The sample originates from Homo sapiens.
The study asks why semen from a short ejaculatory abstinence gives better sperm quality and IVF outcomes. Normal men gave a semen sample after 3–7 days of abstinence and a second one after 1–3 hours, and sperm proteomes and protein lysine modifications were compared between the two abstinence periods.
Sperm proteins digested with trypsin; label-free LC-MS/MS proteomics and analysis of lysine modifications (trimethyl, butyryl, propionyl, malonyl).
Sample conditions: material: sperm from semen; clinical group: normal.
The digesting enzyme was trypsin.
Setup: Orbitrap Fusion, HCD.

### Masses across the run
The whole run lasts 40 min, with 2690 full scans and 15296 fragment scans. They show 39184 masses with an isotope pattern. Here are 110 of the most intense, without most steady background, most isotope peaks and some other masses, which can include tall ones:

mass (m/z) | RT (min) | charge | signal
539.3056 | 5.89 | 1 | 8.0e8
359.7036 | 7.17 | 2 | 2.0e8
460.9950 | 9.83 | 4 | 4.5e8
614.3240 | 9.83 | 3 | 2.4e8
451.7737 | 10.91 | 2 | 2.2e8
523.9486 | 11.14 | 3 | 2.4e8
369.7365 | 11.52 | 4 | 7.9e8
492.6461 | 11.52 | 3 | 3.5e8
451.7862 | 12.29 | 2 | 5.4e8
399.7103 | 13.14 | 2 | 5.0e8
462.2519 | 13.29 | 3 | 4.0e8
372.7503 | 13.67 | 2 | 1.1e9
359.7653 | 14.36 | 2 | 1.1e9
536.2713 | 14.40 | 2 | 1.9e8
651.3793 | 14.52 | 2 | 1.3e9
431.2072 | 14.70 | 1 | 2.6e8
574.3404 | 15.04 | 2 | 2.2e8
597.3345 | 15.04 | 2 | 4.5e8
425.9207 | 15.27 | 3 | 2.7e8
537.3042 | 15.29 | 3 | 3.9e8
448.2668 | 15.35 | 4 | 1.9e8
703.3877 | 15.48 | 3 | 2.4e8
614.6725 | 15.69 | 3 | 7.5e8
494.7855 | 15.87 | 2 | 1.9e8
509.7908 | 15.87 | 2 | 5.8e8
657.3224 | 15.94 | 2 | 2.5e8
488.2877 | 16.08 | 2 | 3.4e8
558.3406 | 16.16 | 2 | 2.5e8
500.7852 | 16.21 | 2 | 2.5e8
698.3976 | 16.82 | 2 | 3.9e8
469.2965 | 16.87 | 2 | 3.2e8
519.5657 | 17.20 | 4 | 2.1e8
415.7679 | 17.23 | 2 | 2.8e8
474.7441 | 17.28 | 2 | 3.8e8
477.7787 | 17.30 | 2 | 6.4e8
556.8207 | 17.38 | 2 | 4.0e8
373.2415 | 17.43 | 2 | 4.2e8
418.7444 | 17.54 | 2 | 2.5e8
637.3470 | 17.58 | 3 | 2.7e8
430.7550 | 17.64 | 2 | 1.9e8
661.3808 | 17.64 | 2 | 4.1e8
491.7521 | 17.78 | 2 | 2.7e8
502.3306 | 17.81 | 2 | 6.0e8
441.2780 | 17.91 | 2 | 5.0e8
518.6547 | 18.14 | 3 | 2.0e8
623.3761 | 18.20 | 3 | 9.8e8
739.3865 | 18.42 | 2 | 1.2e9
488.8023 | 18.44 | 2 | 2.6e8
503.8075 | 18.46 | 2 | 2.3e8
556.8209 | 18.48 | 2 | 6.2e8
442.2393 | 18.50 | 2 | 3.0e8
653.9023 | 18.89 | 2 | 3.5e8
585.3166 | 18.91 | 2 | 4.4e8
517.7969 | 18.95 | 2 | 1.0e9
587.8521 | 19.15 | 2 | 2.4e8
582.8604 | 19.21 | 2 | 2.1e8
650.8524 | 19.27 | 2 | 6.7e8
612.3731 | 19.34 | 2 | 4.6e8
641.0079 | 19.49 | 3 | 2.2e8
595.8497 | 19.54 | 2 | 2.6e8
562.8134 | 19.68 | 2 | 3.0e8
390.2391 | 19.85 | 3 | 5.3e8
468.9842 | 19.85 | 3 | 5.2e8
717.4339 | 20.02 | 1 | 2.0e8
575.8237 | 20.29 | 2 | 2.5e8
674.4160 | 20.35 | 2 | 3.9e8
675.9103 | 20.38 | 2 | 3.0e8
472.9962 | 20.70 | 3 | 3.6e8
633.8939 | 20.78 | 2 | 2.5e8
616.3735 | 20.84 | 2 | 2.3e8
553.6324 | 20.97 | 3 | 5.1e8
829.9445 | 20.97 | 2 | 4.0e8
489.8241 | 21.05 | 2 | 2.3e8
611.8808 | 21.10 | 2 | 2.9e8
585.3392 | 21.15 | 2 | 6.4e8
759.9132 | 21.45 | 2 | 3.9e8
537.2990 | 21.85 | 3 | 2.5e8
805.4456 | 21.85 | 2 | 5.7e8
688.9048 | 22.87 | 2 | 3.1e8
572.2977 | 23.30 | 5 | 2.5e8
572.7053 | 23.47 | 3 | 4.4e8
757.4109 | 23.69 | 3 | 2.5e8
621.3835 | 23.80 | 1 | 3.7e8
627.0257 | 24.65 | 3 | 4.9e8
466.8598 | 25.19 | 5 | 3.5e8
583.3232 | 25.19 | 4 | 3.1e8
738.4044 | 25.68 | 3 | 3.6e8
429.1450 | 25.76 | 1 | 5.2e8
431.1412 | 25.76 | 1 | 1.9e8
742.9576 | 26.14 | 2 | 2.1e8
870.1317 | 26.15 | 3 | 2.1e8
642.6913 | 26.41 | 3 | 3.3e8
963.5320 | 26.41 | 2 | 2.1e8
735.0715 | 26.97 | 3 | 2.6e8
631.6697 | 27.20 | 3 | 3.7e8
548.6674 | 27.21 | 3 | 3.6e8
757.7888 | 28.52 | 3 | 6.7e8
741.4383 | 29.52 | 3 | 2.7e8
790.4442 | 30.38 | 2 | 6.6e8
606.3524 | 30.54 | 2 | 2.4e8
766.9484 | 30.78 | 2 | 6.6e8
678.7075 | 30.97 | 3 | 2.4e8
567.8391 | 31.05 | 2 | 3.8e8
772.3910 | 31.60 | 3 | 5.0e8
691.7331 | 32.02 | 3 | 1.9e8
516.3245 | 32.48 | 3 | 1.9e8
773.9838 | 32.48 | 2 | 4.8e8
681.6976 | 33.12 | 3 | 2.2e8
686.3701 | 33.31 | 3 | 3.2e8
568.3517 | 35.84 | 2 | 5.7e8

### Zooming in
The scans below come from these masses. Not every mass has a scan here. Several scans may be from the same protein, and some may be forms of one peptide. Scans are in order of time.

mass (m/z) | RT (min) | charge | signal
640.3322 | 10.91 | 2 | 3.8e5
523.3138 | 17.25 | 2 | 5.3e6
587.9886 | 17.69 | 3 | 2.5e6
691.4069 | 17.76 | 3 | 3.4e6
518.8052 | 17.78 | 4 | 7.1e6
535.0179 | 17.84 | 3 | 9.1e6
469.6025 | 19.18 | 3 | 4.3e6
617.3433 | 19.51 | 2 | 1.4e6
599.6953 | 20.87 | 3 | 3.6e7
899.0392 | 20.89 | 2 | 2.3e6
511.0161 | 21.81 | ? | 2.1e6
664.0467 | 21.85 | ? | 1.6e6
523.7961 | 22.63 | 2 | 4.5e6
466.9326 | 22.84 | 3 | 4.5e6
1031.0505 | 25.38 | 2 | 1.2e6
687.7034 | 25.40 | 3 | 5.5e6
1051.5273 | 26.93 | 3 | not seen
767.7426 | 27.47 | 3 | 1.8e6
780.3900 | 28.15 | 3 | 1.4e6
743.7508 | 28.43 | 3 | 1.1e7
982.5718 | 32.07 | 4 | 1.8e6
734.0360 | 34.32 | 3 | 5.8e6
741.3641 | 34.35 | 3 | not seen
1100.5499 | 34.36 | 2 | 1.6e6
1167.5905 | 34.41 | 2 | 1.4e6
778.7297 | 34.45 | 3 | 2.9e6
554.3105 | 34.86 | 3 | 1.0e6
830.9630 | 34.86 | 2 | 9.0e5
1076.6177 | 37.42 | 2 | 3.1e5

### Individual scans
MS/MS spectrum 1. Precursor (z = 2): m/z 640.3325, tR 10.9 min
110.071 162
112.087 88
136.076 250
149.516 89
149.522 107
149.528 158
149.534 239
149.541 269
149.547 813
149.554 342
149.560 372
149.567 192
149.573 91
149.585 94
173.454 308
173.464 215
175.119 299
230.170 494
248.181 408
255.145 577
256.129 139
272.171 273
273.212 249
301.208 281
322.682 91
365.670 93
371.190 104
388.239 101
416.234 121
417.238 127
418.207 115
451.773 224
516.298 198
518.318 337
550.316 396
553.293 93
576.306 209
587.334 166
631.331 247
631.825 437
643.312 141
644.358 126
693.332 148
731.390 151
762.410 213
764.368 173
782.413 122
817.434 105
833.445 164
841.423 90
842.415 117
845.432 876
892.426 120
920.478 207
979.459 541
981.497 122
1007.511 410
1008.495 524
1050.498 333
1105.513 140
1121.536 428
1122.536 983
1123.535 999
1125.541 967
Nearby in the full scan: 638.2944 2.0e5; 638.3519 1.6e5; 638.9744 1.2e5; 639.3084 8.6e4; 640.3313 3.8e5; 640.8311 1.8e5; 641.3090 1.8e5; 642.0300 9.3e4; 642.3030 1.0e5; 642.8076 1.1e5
Interpreted peaks: 845.432 b7, 255.145 y2-NH3, 979.459 y9, 1008.495 b8, 230.170 intact tag, 631.825 precursor-NH3^2+, 175.119 y1, 301.208 b1, 272.171 y2, 136.076 Y immonium, 273.212 a1, 631.331 precursor-H2O^2+, 516.298 b3, 764.368 y7, 587.334 b4, 731.390 b6, 693.332 y6, 644.358 b5, 892.426 y8, 418.207 y3-NH3, 817.434 a7, 388.239 b2, 112.087 R-NH3 immonium
Plausible peptides:
#1 (+229.16)-ASQAGSNYPR - 0.99

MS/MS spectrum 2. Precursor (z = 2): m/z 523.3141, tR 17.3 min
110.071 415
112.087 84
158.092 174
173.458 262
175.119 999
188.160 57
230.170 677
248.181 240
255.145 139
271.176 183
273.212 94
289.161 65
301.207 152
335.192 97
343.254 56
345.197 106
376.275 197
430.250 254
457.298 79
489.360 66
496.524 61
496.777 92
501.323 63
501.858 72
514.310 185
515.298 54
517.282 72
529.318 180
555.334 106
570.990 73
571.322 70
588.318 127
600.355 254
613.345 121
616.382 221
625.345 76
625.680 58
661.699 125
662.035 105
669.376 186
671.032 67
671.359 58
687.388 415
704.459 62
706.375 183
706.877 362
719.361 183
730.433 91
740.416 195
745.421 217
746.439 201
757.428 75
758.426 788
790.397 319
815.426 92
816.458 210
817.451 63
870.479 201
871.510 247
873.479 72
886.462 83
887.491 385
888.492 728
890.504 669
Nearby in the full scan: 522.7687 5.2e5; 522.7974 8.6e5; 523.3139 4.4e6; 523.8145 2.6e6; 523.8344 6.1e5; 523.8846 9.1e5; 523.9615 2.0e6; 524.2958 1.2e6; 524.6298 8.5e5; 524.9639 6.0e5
Interpreted peaks: 175.119 y1, 758.426 b6, 230.170 intact tag, 687.388 b5, 430.250 b2, 600.355 b4, 871.510 b7, 616.382 y6, 745.421 y7, 740.416 b6-H2O, 669.376 b5-H2O, 514.310 precursor-H2O^2+, 271.176 y2-NH3, 529.318 b3, 158.092 y1-NH3, 301.207 b1, 273.212 a1, 730.433 a6, 112.087 R-NH3 immonium, 501.323 a3
Plausible peptides:
#1 (+229.16)-AEVASALR - 0.99

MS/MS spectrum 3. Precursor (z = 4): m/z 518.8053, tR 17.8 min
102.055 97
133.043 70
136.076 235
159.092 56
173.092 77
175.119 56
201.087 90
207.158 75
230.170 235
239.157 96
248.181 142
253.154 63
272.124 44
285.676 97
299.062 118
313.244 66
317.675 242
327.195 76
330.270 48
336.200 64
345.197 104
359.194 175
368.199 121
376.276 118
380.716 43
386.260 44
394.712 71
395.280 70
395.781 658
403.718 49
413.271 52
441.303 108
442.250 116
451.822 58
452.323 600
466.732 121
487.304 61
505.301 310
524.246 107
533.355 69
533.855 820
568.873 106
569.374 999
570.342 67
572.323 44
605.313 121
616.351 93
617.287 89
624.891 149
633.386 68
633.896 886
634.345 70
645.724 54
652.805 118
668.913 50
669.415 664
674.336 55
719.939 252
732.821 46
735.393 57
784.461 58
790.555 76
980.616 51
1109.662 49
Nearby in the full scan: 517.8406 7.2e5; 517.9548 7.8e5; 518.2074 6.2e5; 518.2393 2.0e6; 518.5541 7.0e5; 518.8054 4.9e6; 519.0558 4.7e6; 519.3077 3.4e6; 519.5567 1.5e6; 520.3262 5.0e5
Interpreted peaks: 569.374 y6^2+, 633.896 y7^2+, 533.855 y5^2+, 669.415 y8^2+, 395.781 y3^2+, 452.323 y4^2+, 505.301 b2, 719.939 y9^2+, 317.675 b3^2+, 136.076 Y immonium, 230.170 intact tag, 359.194 b4-H2O^2+, 624.891 y7-H2O^2+, 368.199 b4^2+, 376.276 y1, 441.303 b2-CH4SO, 102.055 E immonium, 201.087 internal-AE, 173.092 internal-TA, 790.555 y3, 394.712 b5-H2O^2+, 634.345 b3, 570.342 b3-CH4SO, 253.154 b2^2+, 784.461 y10^2+, 735.393 b4, 403.718 b5^2+, 272.124 internal-AEA
Plausible peptides:
#1 M(+15.99)K(+229.16)ETAEAYLGK(+229.16)K(+229.16) - 0.99

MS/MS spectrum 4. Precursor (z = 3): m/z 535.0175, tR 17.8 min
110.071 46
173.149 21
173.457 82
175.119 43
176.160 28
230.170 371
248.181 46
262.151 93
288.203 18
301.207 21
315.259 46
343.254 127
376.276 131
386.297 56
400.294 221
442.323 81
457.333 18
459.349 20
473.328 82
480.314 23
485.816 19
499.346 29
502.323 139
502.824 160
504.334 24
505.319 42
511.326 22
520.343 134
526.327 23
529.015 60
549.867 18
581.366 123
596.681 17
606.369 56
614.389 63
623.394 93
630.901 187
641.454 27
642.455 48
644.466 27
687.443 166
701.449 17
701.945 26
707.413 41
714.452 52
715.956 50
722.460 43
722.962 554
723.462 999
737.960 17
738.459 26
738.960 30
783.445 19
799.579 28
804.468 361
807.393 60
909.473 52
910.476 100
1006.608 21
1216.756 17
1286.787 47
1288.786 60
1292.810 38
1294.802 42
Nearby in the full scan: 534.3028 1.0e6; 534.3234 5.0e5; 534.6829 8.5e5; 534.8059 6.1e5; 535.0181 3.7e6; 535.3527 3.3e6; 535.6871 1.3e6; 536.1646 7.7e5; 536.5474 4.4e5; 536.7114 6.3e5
Interpreted peaks: 230.170 intact tag, 804.468 y5, 400.294 b3^2+, 630.901 y7^2+, 376.276 y1, 343.254 b1, 581.366 y6^2+, 442.323 b2, 614.389 b7^2+, 529.015 precursor-H2O^3+, 606.369 y3, 315.259 a1, 505.319 y2, 707.413 y4, 499.346 b5^2+, 799.579 b3, 549.867 b6^2+
Plausible peptides:
#1 (+229.16)-LVK(+229.16)PTTEK(+229.16) - 0.99

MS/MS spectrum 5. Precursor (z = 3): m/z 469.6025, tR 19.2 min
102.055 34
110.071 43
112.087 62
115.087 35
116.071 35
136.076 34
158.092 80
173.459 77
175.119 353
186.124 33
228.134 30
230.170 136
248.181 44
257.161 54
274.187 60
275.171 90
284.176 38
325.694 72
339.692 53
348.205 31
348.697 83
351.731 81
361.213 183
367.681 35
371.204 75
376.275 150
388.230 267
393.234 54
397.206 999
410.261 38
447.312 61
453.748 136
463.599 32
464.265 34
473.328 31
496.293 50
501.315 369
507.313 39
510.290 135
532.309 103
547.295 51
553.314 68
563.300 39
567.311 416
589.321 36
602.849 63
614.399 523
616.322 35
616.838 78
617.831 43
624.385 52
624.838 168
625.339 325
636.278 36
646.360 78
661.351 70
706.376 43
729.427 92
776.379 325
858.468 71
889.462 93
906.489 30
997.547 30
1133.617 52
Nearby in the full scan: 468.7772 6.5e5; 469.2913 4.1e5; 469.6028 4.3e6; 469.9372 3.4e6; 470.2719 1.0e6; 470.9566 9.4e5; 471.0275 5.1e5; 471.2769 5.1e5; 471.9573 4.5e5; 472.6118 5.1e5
Interpreted peaks: 397.206 b4^2+, 614.399 y5, 567.311 b7^2+, 501.315 y4, 175.119 y1, 776.379 b4-NH3, 388.230 y3, 453.748 b5^2+, 230.170 intact tag, 510.290 b6^2+, 532.309 b2-NH3, 889.462 b5-NH3, 729.427 y6, 275.171 b2^2+, 158.092 y1-NH3, 371.204 y3-NH3, 858.468 y7, 661.351 b3-NH3, 112.087 R-NH3 immonium, 274.187 y2, 393.234 b1, 257.161 y2-NH3, 339.692 b3^2+, 1133.617 b7, 102.055 E immonium, 136.076 Y immonium, 463.599 precursor-H2O^3+, 906.489 b5, 228.134 internal-IN, 997.547 y8-NH3
Plausible peptides:
#1 (+229.16)-YREDIINVR - 0.99

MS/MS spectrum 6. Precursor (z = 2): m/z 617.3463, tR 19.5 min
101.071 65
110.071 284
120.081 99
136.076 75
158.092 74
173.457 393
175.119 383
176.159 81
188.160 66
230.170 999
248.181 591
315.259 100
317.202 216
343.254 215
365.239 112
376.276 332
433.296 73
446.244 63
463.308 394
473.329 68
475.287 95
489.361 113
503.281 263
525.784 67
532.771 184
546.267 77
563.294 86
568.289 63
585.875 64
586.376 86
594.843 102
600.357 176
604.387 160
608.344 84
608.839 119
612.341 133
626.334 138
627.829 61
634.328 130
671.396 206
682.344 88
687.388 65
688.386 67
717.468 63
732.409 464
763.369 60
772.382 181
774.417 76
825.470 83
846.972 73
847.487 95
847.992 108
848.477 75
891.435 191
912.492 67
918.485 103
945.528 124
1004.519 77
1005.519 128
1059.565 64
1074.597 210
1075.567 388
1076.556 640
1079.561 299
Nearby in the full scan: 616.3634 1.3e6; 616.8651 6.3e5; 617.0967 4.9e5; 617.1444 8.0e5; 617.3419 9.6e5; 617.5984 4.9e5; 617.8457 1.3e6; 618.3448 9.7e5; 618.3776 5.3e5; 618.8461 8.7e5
Interpreted peaks: 230.170 intact tag, 175.119 y1, 343.254 b1, 671.396 b4, 891.435 y8, 600.357 b3, 634.328 y6, 608.839 precursor-NH3^2+, 315.259 a1, 120.081 F immonium, 563.294 y5, 608.344 precursor-H2O^2+, 825.470 b6, 546.267 y5-NH3, 158.092 y1-NH3, 912.492 b7, 101.071 Q immonium, 1059.565 b8, 763.369 y7
Plausible peptides:
#1 (+229.16)-LQEAPGSFR - 0.90

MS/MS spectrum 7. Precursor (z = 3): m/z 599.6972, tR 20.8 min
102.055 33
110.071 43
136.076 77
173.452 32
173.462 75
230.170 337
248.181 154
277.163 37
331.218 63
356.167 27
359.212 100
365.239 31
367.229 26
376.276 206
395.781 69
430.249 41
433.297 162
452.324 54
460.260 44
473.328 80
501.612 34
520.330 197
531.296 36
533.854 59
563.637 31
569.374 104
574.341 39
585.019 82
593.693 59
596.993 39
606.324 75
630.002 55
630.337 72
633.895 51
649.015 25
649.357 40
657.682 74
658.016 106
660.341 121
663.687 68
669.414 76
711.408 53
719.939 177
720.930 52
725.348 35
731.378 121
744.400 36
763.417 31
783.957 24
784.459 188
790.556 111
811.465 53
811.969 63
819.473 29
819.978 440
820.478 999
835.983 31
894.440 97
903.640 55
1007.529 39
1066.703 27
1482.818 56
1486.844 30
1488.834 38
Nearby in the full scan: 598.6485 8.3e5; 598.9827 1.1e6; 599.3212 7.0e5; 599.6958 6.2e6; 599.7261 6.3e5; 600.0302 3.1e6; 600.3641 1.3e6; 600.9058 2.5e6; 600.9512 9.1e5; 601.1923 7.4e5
Relative to scan 3, this peptide measures about 275.12 Da lighter. Shared peaks include scan 3's y3, y3^2+, y4^2+, y5^2+, y6^2+, y7^2+, y8^2+ and y9^2+. Moved by the same mass: scan 3's b4 to 460.260 (b2 here).
Interpreted peaks: 230.170 intact tag, 376.276 y1, 719.939 y9^2+, 731.378 b5, 660.341 b4, 790.556 y3, 569.374 y6^2+, 359.212 b1, 894.440 b6, 136.076 Y immonium, 669.414 y8^2+, 395.781 y3^2+, 331.218 a1, 533.854 y5^2+, 593.693 precursor-H2O^3+, 903.640 y4, 452.324 y4^2+, 711.408 b9^2+, 633.895 y7^2+, 460.260 b2, 1007.529 b7, 531.296 b3, 102.055 E immonium, 1066.703 y5
Plausible peptides:
#1 (+229.16)-ETAEAYLGK(+229.16)K(+229.16) - 0.98

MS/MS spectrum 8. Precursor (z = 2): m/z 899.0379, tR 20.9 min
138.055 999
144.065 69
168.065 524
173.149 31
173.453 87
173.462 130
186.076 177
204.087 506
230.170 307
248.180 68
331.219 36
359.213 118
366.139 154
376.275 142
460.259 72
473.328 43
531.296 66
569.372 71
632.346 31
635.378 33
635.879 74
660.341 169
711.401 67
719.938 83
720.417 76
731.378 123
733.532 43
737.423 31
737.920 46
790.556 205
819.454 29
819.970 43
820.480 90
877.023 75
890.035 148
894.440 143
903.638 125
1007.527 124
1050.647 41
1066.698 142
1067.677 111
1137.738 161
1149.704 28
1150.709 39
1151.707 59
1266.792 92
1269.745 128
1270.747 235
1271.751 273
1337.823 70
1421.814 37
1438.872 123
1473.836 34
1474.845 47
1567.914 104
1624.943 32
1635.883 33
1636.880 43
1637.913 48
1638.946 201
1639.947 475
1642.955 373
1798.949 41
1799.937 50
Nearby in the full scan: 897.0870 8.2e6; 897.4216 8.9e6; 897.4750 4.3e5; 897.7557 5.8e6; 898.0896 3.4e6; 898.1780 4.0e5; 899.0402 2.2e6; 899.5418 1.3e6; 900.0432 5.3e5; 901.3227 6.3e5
Same neutral mass as scan 7, at another charge and at about the same time. The peaks in common include scan 7's b7, b9^2+, y1, y3, y4, y5, y6^2+ and y9^2+.
Interpreted peaks: 230.170 intact tag, 790.556 y3, 660.341 b4, 1137.738 y6, 890.035 precursor-H2O^2+, 894.440 b6, 1066.698 y5, 376.275 y1, 903.638 y4, 1007.527 b7, 1438.872 y9, 731.378 b5, 359.213 b1, 1266.792 y7, 719.938 y9^2+, 460.259 b2, 569.372 y6^2+, 1337.823 y8, 711.401 b9^2+, 531.296 b3, 733.532 y2, 1421.814 b9, 331.219 a1, 632.346 a4
Plausible peptides:
#1 (+229.16)-ETAEAYLGK(+229.16)K(+229.16) - 0.99

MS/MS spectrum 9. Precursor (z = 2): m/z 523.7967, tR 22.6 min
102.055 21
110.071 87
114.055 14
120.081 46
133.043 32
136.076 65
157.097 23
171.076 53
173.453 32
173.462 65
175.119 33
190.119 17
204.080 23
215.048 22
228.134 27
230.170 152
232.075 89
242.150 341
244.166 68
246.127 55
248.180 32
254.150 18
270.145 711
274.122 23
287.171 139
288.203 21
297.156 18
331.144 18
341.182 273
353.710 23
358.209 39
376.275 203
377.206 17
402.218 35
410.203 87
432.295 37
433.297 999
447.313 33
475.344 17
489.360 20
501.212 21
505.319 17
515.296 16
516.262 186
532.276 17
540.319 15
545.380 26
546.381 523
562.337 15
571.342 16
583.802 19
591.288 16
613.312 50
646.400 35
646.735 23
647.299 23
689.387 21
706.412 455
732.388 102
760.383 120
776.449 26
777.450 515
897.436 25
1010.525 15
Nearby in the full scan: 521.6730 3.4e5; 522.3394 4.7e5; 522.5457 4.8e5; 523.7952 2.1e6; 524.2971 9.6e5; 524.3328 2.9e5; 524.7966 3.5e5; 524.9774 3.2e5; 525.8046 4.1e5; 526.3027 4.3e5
Interpreted peaks: 433.297 y2, 270.145 b3, 546.381 y3, 777.450 y5, 706.412 y4, 242.150 a3, 341.182 b4, 376.275 y1, 230.170 intact tag, 232.075 internal-AC(+57.02), 246.127 internal-C(+57.02)L-CO, 171.076 b2, 133.043 C(cam) immonium, 228.134 internal-GVA, 274.122 internal-C(+57.02)L, 353.710 y4^2+, 204.080 internal-AC(+57.02)-CO, 157.097 internal-GV, 501.212 b5, 689.387 y4-NH3, 331.144 internal-VAC(+57.02), 114.055 b1
Plausible peptides:
#1 (+42.01)-AGVAC(+57.02)LGK(+229.16) - 0.99

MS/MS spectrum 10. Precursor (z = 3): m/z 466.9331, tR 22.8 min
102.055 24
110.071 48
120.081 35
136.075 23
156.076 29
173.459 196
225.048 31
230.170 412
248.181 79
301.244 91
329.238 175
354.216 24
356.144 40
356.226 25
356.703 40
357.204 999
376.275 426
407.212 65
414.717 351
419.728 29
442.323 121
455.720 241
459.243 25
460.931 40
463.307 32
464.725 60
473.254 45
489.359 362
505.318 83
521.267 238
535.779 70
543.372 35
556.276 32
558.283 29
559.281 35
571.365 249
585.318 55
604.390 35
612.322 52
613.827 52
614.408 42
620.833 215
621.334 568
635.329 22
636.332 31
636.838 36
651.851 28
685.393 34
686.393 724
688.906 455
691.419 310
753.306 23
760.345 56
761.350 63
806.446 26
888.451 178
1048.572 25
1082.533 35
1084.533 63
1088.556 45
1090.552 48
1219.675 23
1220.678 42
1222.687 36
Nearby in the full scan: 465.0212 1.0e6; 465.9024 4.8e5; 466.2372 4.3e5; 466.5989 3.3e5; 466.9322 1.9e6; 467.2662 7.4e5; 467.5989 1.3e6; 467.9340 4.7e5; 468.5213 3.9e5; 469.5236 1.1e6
Interpreted peaks: 357.204 y4^2+, 686.393 b4, 376.275 y1, 230.170 intact tag, 489.359 y2, 414.717 y5^2+, 571.365 b3, 329.238 b1, 442.323 b2, 301.244 a1, 535.779 y7^2+, 460.931 precursor-H2O^3+, 543.372 a3, 225.048 internal-SD(+21.98), 102.055 E immonium
Plausible peptides:
#1 (+229.16)-VLEDSDLK(+229.16) + a sodium ion in place of a proton (+21.982 Da) (site open) - 0.90

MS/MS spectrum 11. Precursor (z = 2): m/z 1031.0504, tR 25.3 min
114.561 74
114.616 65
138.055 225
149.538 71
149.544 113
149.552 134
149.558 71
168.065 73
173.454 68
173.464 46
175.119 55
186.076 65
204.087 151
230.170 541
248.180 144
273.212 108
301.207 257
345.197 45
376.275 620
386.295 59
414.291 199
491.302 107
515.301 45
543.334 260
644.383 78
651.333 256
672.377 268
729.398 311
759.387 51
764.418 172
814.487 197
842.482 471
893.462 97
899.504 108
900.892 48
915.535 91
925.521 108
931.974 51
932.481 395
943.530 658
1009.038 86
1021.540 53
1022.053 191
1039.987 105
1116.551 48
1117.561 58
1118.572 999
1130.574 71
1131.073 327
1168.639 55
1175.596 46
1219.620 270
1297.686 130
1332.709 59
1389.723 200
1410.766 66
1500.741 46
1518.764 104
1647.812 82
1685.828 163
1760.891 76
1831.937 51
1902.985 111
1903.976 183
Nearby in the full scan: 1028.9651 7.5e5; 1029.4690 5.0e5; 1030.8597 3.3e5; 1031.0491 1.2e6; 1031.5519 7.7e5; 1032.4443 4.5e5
Interpreted peaks: 1118.572 y7, 943.530 b7, 376.275 y1, 230.170 intact tag, 842.482 b6, 729.398 b5, 1219.620 y8, 672.377 b4, 543.334 b3, 301.207 b1, 651.333 y3, 1389.723 y10, 414.291 b2, 814.487 a6, 1022.053 precursor-H2O^2+, 764.418 y4, 1685.828 b13, 1297.686 b10, 925.521 b7-H2O, 273.212 a1, 491.302 y2, 1518.764 y11, 893.462 y5, 915.535 a7, 1647.812 y12, 644.383 a4, 1760.891 y13, 1410.766 b11, 386.295 a2, 1332.709 y9, 1168.639 b9
Plausible peptides:
#1 (+229.16)-ALEEGLTPQEIC(+57.02)DK(+229.16) - 0.99

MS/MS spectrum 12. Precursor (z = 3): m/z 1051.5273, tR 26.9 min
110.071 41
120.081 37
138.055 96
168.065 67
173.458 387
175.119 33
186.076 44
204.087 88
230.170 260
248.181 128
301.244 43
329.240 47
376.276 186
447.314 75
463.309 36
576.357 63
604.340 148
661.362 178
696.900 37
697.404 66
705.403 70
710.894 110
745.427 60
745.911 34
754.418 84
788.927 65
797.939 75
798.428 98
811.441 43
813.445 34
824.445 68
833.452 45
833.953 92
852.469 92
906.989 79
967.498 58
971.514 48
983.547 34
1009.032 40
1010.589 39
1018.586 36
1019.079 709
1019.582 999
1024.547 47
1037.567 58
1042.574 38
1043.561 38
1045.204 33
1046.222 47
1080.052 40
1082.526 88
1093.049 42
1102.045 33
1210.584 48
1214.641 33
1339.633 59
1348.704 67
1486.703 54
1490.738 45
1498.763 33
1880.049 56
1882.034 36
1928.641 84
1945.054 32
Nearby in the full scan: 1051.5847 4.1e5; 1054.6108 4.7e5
Interpreted peaks: 230.170 intact tag, 376.276 y1, 661.362 b7^2+, 604.340 b6^2+, 710.894 b8^2+, 833.953 b11^2+ isotope, 852.469 y5, 1082.526 y7, 754.418 b9^2+, 906.989 b12^2+, 447.314 y2, 797.939 b10^2+, 705.403 y4, 824.445 b11-H2O^2+, 788.927 b10-H2O^2+, 576.357 y3, 1339.633 y9, 967.498 y6, 1486.703 y10, 1210.584 y8, 971.514 b13^2+, 833.452 b11^2+, 1093.049 b15^2+, 120.081 F immonium, 745.911 b9-NH3^2+, 1045.204 precursor-H2O^3+
Plausible peptides:
#1 (+229.16)-QK(+229.16)EFTDNVSSAFEQDDFEEAK(+229.16) via the M+1 peak - 0.99

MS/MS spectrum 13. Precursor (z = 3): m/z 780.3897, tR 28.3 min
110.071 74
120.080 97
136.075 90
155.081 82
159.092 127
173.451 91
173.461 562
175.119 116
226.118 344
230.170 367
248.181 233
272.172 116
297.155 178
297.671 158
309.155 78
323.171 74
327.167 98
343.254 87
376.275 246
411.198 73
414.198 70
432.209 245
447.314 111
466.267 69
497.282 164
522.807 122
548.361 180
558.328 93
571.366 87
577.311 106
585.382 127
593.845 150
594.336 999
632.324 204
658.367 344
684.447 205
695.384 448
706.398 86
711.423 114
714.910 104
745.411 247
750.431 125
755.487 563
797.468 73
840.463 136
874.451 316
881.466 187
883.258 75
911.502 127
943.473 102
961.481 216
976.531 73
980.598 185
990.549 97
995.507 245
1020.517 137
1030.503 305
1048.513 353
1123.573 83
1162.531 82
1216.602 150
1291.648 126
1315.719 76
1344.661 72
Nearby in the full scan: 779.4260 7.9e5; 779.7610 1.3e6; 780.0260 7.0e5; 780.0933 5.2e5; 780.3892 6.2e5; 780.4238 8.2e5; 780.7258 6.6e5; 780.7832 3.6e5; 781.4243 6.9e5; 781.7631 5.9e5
Interpreted peaks: 594.336 y5, 695.384 y6, 230.170 intact tag, 1048.513 b7, 226.118 internal-PQ, 874.451 b5, 1030.503 b7-H2O, 745.411 b4, 995.507 y8, 961.481 b6, 632.324 b3, 881.466 y7, 297.155 internal-PAQ, 497.282 y4, 297.671 y5^2+, 1216.602 b9, 1020.517 a7, 159.092 W immonium, 1291.648 y11, 175.119 y1, 272.172 y2, 577.311 y5-NH3, 943.473 b6-H2O, 1123.573 y9, 323.171 internal-PPQ, 411.198 internal-PAQN, 1344.661 b10
Plausible peptides:
#1 (+229.16)-EWSLESSPAQNWTPPQPR - 0.99

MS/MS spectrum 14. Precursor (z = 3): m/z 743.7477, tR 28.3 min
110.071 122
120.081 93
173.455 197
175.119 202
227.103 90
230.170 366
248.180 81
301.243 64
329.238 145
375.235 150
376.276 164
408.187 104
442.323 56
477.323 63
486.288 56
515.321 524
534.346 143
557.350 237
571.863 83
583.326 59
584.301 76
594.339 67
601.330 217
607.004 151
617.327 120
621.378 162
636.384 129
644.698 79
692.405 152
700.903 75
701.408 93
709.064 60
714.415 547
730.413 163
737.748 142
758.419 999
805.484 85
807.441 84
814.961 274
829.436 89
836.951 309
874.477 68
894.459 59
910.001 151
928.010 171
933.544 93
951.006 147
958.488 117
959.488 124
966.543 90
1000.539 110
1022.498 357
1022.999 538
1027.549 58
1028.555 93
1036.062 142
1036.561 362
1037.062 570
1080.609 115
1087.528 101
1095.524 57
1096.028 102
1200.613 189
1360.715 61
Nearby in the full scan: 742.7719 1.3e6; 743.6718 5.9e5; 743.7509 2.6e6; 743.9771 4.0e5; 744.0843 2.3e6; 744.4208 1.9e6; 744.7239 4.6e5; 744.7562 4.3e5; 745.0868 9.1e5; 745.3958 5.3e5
Interpreted peaks: 758.419 b9^2+, 714.415 y6, 515.321 b5^2+, 230.170 intact tag, 836.951 y12^2+, 814.961 b10^2+, 557.350 b3, 601.330 y5, 175.119 y1, 1200.613 y10, 928.010 b12^2+, 375.235 y3, 951.006 y14^2+, 329.238 b1, 737.748 precursor-H2O^3+, 636.384 b7^2+, 959.488 y8 isotope, 958.488 y8, 1087.528 y9, 701.408 internal-LDK(+229.16)D, 227.103 internal-PE, 829.436 y7, 571.863 b6^2+, 584.301 y5-NH3, 700.903 b8^2+, 301.243 a1, 894.459 y13^2+, 442.323 b2
Plausible peptides:
#1 (+229.16)-VLDK(+229.16)DLEEDIPEISR - 0.99

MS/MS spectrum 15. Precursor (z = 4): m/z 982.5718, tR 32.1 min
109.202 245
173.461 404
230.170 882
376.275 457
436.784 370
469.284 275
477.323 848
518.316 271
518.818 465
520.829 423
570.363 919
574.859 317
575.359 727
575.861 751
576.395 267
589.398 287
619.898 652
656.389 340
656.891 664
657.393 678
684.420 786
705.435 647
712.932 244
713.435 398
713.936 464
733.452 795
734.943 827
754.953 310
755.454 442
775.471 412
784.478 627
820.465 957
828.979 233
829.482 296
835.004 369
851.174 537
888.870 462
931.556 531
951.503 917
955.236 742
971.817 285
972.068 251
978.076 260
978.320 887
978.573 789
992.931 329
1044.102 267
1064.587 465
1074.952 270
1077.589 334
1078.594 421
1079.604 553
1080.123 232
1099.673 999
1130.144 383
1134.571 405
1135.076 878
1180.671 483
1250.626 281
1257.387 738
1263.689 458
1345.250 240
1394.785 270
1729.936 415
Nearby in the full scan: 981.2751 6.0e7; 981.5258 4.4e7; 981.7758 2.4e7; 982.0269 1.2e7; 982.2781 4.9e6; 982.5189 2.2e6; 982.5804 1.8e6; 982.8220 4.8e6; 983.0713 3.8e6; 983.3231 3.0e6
Interpreted peaks: 1099.673 b15^2+, 820.465 y5, 570.363 b7^2+, 951.503 y6, 978.320 precursor-NH3^4+, 230.170 intact tag, 477.323 y2, 734.943 b10^2+, 733.452 b15^3+, 978.573 precursor-NH3^4+ isotope, 684.420 b9^2+, 955.236 b21^3+, 619.898 b8^2+, 705.435 y4, 784.478 b11^2+, 851.174 b18^3+, 931.556 b20^3+, 1180.671 y17^2+, 1064.587 y7, 888.870 b19^3+, 1263.689 y9, 376.275 y1, 520.829 b6^2+, 1729.936 y13, 775.471 b11-H2O^2+, 1130.144 y16^2+, 436.784 b4^2+, 835.004 b12^2+, 992.931 b22^3+, 1074.952 b24^3+, 1394.785 y21^2+, 1044.102 y14^2+, 576.395 y3, 978.076 precursor-H2O^4+, 1345.250 y20^2+
Plausible peptides:
#1 (+229.16)-TSPK(+229.16)PAVVETVTTAK(+229.16)PQQIQALMDEVTK(+229.16) - 0.99

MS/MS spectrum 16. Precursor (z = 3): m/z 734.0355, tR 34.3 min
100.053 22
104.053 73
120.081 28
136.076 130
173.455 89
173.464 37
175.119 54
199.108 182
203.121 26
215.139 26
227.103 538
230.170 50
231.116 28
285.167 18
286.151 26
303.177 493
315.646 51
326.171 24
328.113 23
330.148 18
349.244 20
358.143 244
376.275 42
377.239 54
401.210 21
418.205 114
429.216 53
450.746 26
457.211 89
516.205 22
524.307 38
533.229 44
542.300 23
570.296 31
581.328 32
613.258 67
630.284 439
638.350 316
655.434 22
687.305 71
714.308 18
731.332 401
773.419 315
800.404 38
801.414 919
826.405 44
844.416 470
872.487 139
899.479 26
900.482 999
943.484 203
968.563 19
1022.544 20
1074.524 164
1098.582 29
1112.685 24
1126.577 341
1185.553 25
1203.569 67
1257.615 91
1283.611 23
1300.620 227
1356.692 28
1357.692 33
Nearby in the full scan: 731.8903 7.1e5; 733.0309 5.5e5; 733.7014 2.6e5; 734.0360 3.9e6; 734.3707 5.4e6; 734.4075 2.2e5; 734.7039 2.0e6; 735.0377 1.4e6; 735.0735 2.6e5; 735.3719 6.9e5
Interpreted peaks: 900.482 b6, 801.414 b5, 227.103 internal-PE, 303.177 y2, 844.416 y7, 630.284 y5, 731.332 y6, 1126.577 b8, 638.350 b4, 773.419 a5, 358.143 internal-PEM, 1300.620 y11, 943.484 y8, 199.108 internal-TP, 1074.524 y9, 872.487 a6, 136.076 Y immonium, 418.205 y3, 1257.615 b9, 457.211 internal-VPEM, 104.053 M immonium, 1203.569 y10, 613.258 y5-NH3, 377.239 b1, 175.119 y1, 315.646 y5^2+, 230.170 intact tag, 826.405 y7-H2O, 533.229 y4, 524.307 b2, 1357.692 b10 isotope, 581.328 b3, 570.296 internal-PEMVL, 1098.582 a8, 1356.692 b10, 231.116 internal-MV, 120.081 F immonium, 215.139 internal-LT, 203.121 internal-MV-CO, 286.151 y2-NH3, 1185.553 y10-H2O, 326.171 internal-VPE, 328.113 internal-PDD, 516.205 y4-NH3, 349.244 a1, 285.167 y2-H2O, 714.308 y6-NH3
Plausible peptides:
#1 (+229.16)-FFGGYVPEMVLTPDDQR - 0.99

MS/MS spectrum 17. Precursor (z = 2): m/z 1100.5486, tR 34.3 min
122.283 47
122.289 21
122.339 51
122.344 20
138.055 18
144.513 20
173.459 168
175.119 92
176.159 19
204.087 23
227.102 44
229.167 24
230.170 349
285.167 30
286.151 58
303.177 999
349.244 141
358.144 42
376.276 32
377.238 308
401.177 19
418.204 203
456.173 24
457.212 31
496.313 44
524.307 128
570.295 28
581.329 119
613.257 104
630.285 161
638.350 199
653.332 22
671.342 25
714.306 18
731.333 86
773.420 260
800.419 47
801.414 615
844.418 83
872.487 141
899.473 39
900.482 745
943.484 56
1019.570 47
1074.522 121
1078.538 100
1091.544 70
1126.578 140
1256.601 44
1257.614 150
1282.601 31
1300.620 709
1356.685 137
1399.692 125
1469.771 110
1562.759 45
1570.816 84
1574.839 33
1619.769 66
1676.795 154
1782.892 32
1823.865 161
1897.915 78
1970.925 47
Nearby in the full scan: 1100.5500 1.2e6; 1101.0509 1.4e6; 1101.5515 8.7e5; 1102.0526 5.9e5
The same neutral mass as scan 16, in a different charge state and at about the same time. Recurring here: that scan's y2, y3, y5, y6, y7, y8, y9 and y11.
Interpreted peaks: 303.177 y2, 900.482 b6, 1300.620 y11, 801.414 b5, 230.170 intact tag, 377.238 b1, 773.420 a5, 418.204 y3, 638.350 b4, 630.285 y5, 1823.865 y16, 1676.795 y15, 1257.614 b9, 872.487 a6, 349.244 a1, 1126.578 b8, 1356.685 b10, 524.307 b2, 1399.692 y12, 1074.522 y9, 581.329 b3, 1469.771 b11, 613.257 y5-NH3, 175.119 y1, 731.333 y6, 1570.816 b12, 844.418 y7, 1897.915 b15, 1091.544 precursor-H2O^2+, 1619.769 y14, 286.151 y2-NH3, 943.484 y8, 1562.759 y13, 496.313 a2, 227.102 internal-PE, 358.144 internal-PEM, 1782.892 b14, 1282.601 y11-H2O, 457.212 internal-VPEM, 285.167 y2-H2O, 570.295 internal-PEMVL, 671.342 internal-PEMVLT, 456.173 internal-PDDQ, 401.177 y3-NH3, 714.306 y6-NH3
Plausible peptides:
#1 (+229.16)-FFGGYVPEMVLTPDDQR - 0.99

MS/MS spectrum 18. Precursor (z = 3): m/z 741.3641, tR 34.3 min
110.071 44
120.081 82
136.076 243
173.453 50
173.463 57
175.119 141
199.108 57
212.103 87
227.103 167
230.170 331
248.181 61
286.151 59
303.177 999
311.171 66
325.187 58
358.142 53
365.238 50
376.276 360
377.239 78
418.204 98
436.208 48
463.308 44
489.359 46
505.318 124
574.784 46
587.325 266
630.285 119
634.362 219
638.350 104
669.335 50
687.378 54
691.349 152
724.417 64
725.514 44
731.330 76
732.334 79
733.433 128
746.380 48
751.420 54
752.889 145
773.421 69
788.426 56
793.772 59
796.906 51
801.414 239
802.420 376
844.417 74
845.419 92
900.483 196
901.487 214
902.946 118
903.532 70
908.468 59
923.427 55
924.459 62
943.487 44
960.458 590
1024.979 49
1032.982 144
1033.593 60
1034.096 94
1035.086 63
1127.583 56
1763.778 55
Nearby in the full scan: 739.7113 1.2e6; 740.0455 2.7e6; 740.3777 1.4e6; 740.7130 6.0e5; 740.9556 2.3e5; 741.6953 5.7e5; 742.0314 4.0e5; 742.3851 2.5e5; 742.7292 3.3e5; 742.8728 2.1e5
Against scan 16, this peptide measures about 21.99 Da heavier. The peaks in common include scan 16's b6, y1, y2, y3, y5, y6, y7 and y8.
Interpreted peaks: 303.177 y2, 230.170 intact tag, 136.076 Y immonium, 801.414 b5, 901.487 b6 isotope, 900.483 b6, 175.119 y1, 630.285 y5, 638.350 b4, 418.204 y3, 120.081 F immonium, 377.239 b1, 731.330 y6, 844.417 y7, 773.421 a5, 286.151 y2-NH3, 923.427 y16^2+, 943.487 y8
Plausible peptides:
#1 (+229.16)-FFGGYVPEMVLTPDDQR + a sodium ion in place of a proton (+21.982 Da) (site open) - 0.90

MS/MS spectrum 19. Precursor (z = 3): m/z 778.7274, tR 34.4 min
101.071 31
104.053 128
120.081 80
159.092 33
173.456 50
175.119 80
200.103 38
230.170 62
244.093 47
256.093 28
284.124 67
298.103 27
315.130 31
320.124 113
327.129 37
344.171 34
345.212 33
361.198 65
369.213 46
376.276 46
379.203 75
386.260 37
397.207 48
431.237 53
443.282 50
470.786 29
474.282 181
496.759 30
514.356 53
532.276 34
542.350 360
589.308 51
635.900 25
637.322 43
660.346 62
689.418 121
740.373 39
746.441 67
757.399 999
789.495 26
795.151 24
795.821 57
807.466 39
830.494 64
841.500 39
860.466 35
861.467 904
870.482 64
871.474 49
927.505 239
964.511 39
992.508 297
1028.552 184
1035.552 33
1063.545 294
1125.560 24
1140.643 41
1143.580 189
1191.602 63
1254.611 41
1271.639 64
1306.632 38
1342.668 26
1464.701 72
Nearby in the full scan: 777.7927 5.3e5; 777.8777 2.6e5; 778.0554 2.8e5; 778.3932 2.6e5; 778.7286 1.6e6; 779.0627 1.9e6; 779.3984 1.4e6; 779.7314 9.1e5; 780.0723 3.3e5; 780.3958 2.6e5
Interpreted peaks: 757.399 y6, 861.467 b7, 542.350 b4, 992.508 b8, 1063.545 b9, 927.505 y8, 1143.580 y10, 1028.552 y9, 474.282 y3, 104.053 M immonium, 689.418 b5, 320.124 internal-FGD, 175.119 y1, 120.081 F immonium, 379.203 y6^2+, 1464.701 b13, 284.124 internal-PAD, 746.441 b6, 361.198 y2, 1271.639 y11, 870.482 y7, 1191.602 b10, 230.170 intact tag, 660.346 y5, 514.356 a4, 589.308 y4, 443.282 b3, 397.207 internal-IPAD, 244.093 internal-QD, 369.213 internal-TGIP, 1254.611 y11-NH3, 964.511 a8, 740.373 y6-NH3, 1306.632 b11, 200.103 internal-AQ, 386.260 b2, 344.171 y2-NH3, 159.092 W immonium, 1035.552 a9, 101.071 Q immonium, 315.130 internal-AQD, 1342.668 y12, 1125.560 y10-H2O
Plausible peptides:
#1 (+229.16)-GVGVFGDMAQDTGIPADIWR - 0.99

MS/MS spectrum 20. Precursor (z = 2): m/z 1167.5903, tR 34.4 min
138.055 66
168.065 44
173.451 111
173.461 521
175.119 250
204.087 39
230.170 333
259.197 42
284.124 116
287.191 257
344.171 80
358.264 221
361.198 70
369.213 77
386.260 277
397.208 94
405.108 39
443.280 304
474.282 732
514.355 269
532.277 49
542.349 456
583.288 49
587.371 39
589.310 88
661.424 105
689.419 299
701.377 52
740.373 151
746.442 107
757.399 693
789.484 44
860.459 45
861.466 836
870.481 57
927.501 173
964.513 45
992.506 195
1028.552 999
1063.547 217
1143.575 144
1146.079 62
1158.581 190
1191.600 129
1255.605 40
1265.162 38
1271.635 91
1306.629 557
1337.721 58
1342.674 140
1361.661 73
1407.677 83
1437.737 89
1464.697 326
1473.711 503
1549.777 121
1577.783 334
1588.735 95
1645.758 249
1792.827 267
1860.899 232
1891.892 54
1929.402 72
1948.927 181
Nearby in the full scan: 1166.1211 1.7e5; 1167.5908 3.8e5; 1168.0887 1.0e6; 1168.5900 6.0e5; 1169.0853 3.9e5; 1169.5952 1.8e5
The same neutral mass as scan 19, at another charge and at about the same time. Shared peaks include scan 19's y4, y6, y7, y8, y9, y10, y11 and y12.
Interpreted peaks: 1028.552 y9, 861.466 b7, 474.282 y3, 757.399 y6, 1306.629 b11, 1473.711 y13, 542.349 b4, 1577.783 b14, 230.170 intact tag, 1464.697 b13, 443.280 b3, 689.419 b5, 386.260 b2, 514.355 a4, 1792.827 y16, 287.191 b1, 175.119 y1, 1645.758 y15, 1860.899 b17, 358.264 a2, 1063.547 b9, 992.506 b8, 1158.581 precursor-H2O^2+, 1948.927 y18, 927.501 y8, 740.373 y6-NH3, 1143.575 y10, 1342.674 y12, 1191.600 b10, 1549.777 a14, 284.124 internal-PAD, 746.442 b6, 661.424 a5, 1588.735 y14, 397.208 internal-IPAD, 1271.635 y11, 589.310 y4, 1407.677 b12, 344.171 y2-NH3, 369.213 internal-TGIP, 361.198 y2, 870.481 y7, 1891.892 y17, 583.288 internal-PADIW, 964.513 a8, 259.197 a1
Plausible peptides:
#1 (+229.16)-GVGVFGDMAQDTGIPADIWR - 0.99

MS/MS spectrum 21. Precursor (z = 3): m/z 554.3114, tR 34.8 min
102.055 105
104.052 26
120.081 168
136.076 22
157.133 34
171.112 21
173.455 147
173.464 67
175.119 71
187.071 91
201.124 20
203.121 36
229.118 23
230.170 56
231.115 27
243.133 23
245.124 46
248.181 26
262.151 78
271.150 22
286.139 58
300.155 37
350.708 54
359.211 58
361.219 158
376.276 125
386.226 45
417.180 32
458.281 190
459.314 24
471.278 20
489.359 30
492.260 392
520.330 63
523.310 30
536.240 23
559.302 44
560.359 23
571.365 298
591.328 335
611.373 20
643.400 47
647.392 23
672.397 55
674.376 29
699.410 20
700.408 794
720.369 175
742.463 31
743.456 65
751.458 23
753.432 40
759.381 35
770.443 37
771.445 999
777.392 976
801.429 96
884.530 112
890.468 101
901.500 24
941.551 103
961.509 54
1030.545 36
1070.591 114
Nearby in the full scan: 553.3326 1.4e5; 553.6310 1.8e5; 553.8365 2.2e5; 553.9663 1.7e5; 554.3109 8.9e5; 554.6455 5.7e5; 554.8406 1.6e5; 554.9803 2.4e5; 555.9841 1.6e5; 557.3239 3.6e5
Interpreted peaks: 771.445 b5, 777.392 y7, 700.408 b4, 492.260 y4, 591.328 y5, 571.365 b3, 458.281 b2, 720.369 y6, 361.219 y3, 1070.591 b8, 884.530 b6, 102.055 E immonium, 941.551 b7, 890.468 y8, 187.071 internal-GE, 262.151 y2, 175.119 y1, 286.139 internal-GEV, 359.211 b1, 230.170 intact tag, 961.509 y9, 245.124 y2-NH3, 753.432 b5-H2O, 300.155 internal-LGE, 203.121 internal-VM-CO, 759.381 y7-H2O, 417.180 internal-GEVM, 231.115 internal-VM, 104.052 M immonium, 243.133 internal-LE, 229.118 internal-EV, 171.112 internal-LG, 201.124 internal-EV-CO
Plausible peptides:
#1 (+229.16)-EVLEALGEVMVSR - 0.99

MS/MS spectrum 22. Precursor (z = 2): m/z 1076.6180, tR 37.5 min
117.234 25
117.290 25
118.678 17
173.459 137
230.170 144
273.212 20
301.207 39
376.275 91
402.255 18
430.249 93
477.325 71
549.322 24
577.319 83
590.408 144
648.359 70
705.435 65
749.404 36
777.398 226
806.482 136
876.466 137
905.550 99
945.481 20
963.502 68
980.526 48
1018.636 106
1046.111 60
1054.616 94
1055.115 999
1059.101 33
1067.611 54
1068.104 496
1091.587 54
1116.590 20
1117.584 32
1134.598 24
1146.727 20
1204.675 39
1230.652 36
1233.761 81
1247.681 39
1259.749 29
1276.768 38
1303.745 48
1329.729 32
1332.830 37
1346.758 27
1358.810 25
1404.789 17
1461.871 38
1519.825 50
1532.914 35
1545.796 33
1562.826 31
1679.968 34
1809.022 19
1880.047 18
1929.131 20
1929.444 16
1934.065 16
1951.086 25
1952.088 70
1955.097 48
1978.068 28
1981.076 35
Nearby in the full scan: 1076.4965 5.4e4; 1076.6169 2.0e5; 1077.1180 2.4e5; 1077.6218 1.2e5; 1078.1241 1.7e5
Interpreted peaks: none
Plausible peptides: not identified

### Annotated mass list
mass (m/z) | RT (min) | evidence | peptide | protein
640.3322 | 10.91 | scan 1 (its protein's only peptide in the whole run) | (+229.16)-ASQAGSNYPR | HSCB (rests on one peptide)
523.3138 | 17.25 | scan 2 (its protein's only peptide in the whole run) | (+229.16)-AEVASALR | ATG9A (rests on one peptide)
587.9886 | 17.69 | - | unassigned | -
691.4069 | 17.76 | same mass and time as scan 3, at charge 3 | M(+15.99)K(+229.16)ETAEAYLGK(+229.16)K(+229.16) | HSPA5
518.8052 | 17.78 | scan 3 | M(+15.99)K(+229.16)ETAEAYLGK(+229.16)K(+229.16) | HSPA5
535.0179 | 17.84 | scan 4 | (+229.16)-LVK(+229.16)PTTEK(+229.16) | UBA6
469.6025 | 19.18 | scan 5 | (+229.16)-YREDIINVR | RABEP1
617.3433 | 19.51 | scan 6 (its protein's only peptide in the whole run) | (+229.16)-LQEAPGSFR | VWA5B2 (rests on one peptide)
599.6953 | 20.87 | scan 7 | (+229.16)-ETAEAYLGK(+229.16)K(+229.16) | HSPA5
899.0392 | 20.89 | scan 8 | (+229.16)-ETAEAYLGK(+229.16)K(+229.16) | HSPA5
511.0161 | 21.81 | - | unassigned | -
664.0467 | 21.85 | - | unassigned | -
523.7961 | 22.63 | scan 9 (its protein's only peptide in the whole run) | (+42.01)-AGVAC(+57.02)LGK(+229.16) | NFKBIB (rests on one peptide)
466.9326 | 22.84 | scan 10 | (+229.16)-VLEDSDLK(+229.16), carrying a sodium ion in place of a proton (+21.982 Da) at an undetermined site | HSPA5
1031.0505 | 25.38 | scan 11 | (+229.16)-ALEEGLTPQEIC(+57.02)DK(+229.16) | MARS1
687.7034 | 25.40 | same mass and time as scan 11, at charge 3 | (+229.16)-ALEEGLTPQEIC(+57.02)DK(+229.16) | MARS1
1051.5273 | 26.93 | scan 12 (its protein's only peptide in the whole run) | (+229.16)-QK(+229.16)EFTDNVSSAFEQDDFEEAK(+229.16) via the M+1 peak | HSCB (rests on one peptide)
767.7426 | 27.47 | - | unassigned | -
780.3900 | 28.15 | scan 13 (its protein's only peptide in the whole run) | (+229.16)-EWSLESSPAQNWTPPQPR | ARFGAP1 (rests on one peptide)
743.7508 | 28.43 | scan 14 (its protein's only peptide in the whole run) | (+229.16)-VLDK(+229.16)DLEEDIPEISR | SPMAP2 (rests on one peptide)
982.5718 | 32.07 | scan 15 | (+229.16)-TSPK(+229.16)PAVVETVTTAK(+229.16)PQQIQALMDEVTK(+229.16) | MARS1
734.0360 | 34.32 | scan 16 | (+229.16)-FFGGYVPEMVLTPDDQR | MARS1
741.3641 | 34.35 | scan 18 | (+229.16)-FFGGYVPEMVLTPDDQR, carrying a sodium ion in place of a proton (+21.982 Da) at an undetermined site | MARS1
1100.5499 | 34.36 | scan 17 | (+229.16)-FFGGYVPEMVLTPDDQR | MARS1
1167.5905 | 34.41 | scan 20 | (+229.16)-GVGVFGDMAQDTGIPADIWR | MARS1
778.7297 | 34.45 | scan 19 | (+229.16)-GVGVFGDMAQDTGIPADIWR | MARS1
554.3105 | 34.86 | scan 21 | (+229.16)-EVLEALGEVMVSR | ABCF1
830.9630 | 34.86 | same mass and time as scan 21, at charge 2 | (+229.16)-EVLEALGEVMVSR | ABCF1
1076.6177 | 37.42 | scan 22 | unassigned | -

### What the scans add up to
- Scans 1 and 12: 2 peptides of Iron-sulfur cluster co-chaperone protein HscB (HSCB, Q8IWL3). These scans cover residues 31-40 and 192-212 of its 235 residues.
- Scans 3, 7, 8 and 10: 3 peptides of Endoplasmic reticulum chaperone BiP (HSPA5, P11021). These scans cover residues 153-164 and 345-352 of its 654 residues.
- Scans 11, 15, 16, 17, 18, 19 and 20: 4 peptides of Methionine--tRNA ligase, cytoplasmic (MARS1, P56192). These scans cover residues 322-335, 599-618, 664-680 and 824-851 of its 900 residues.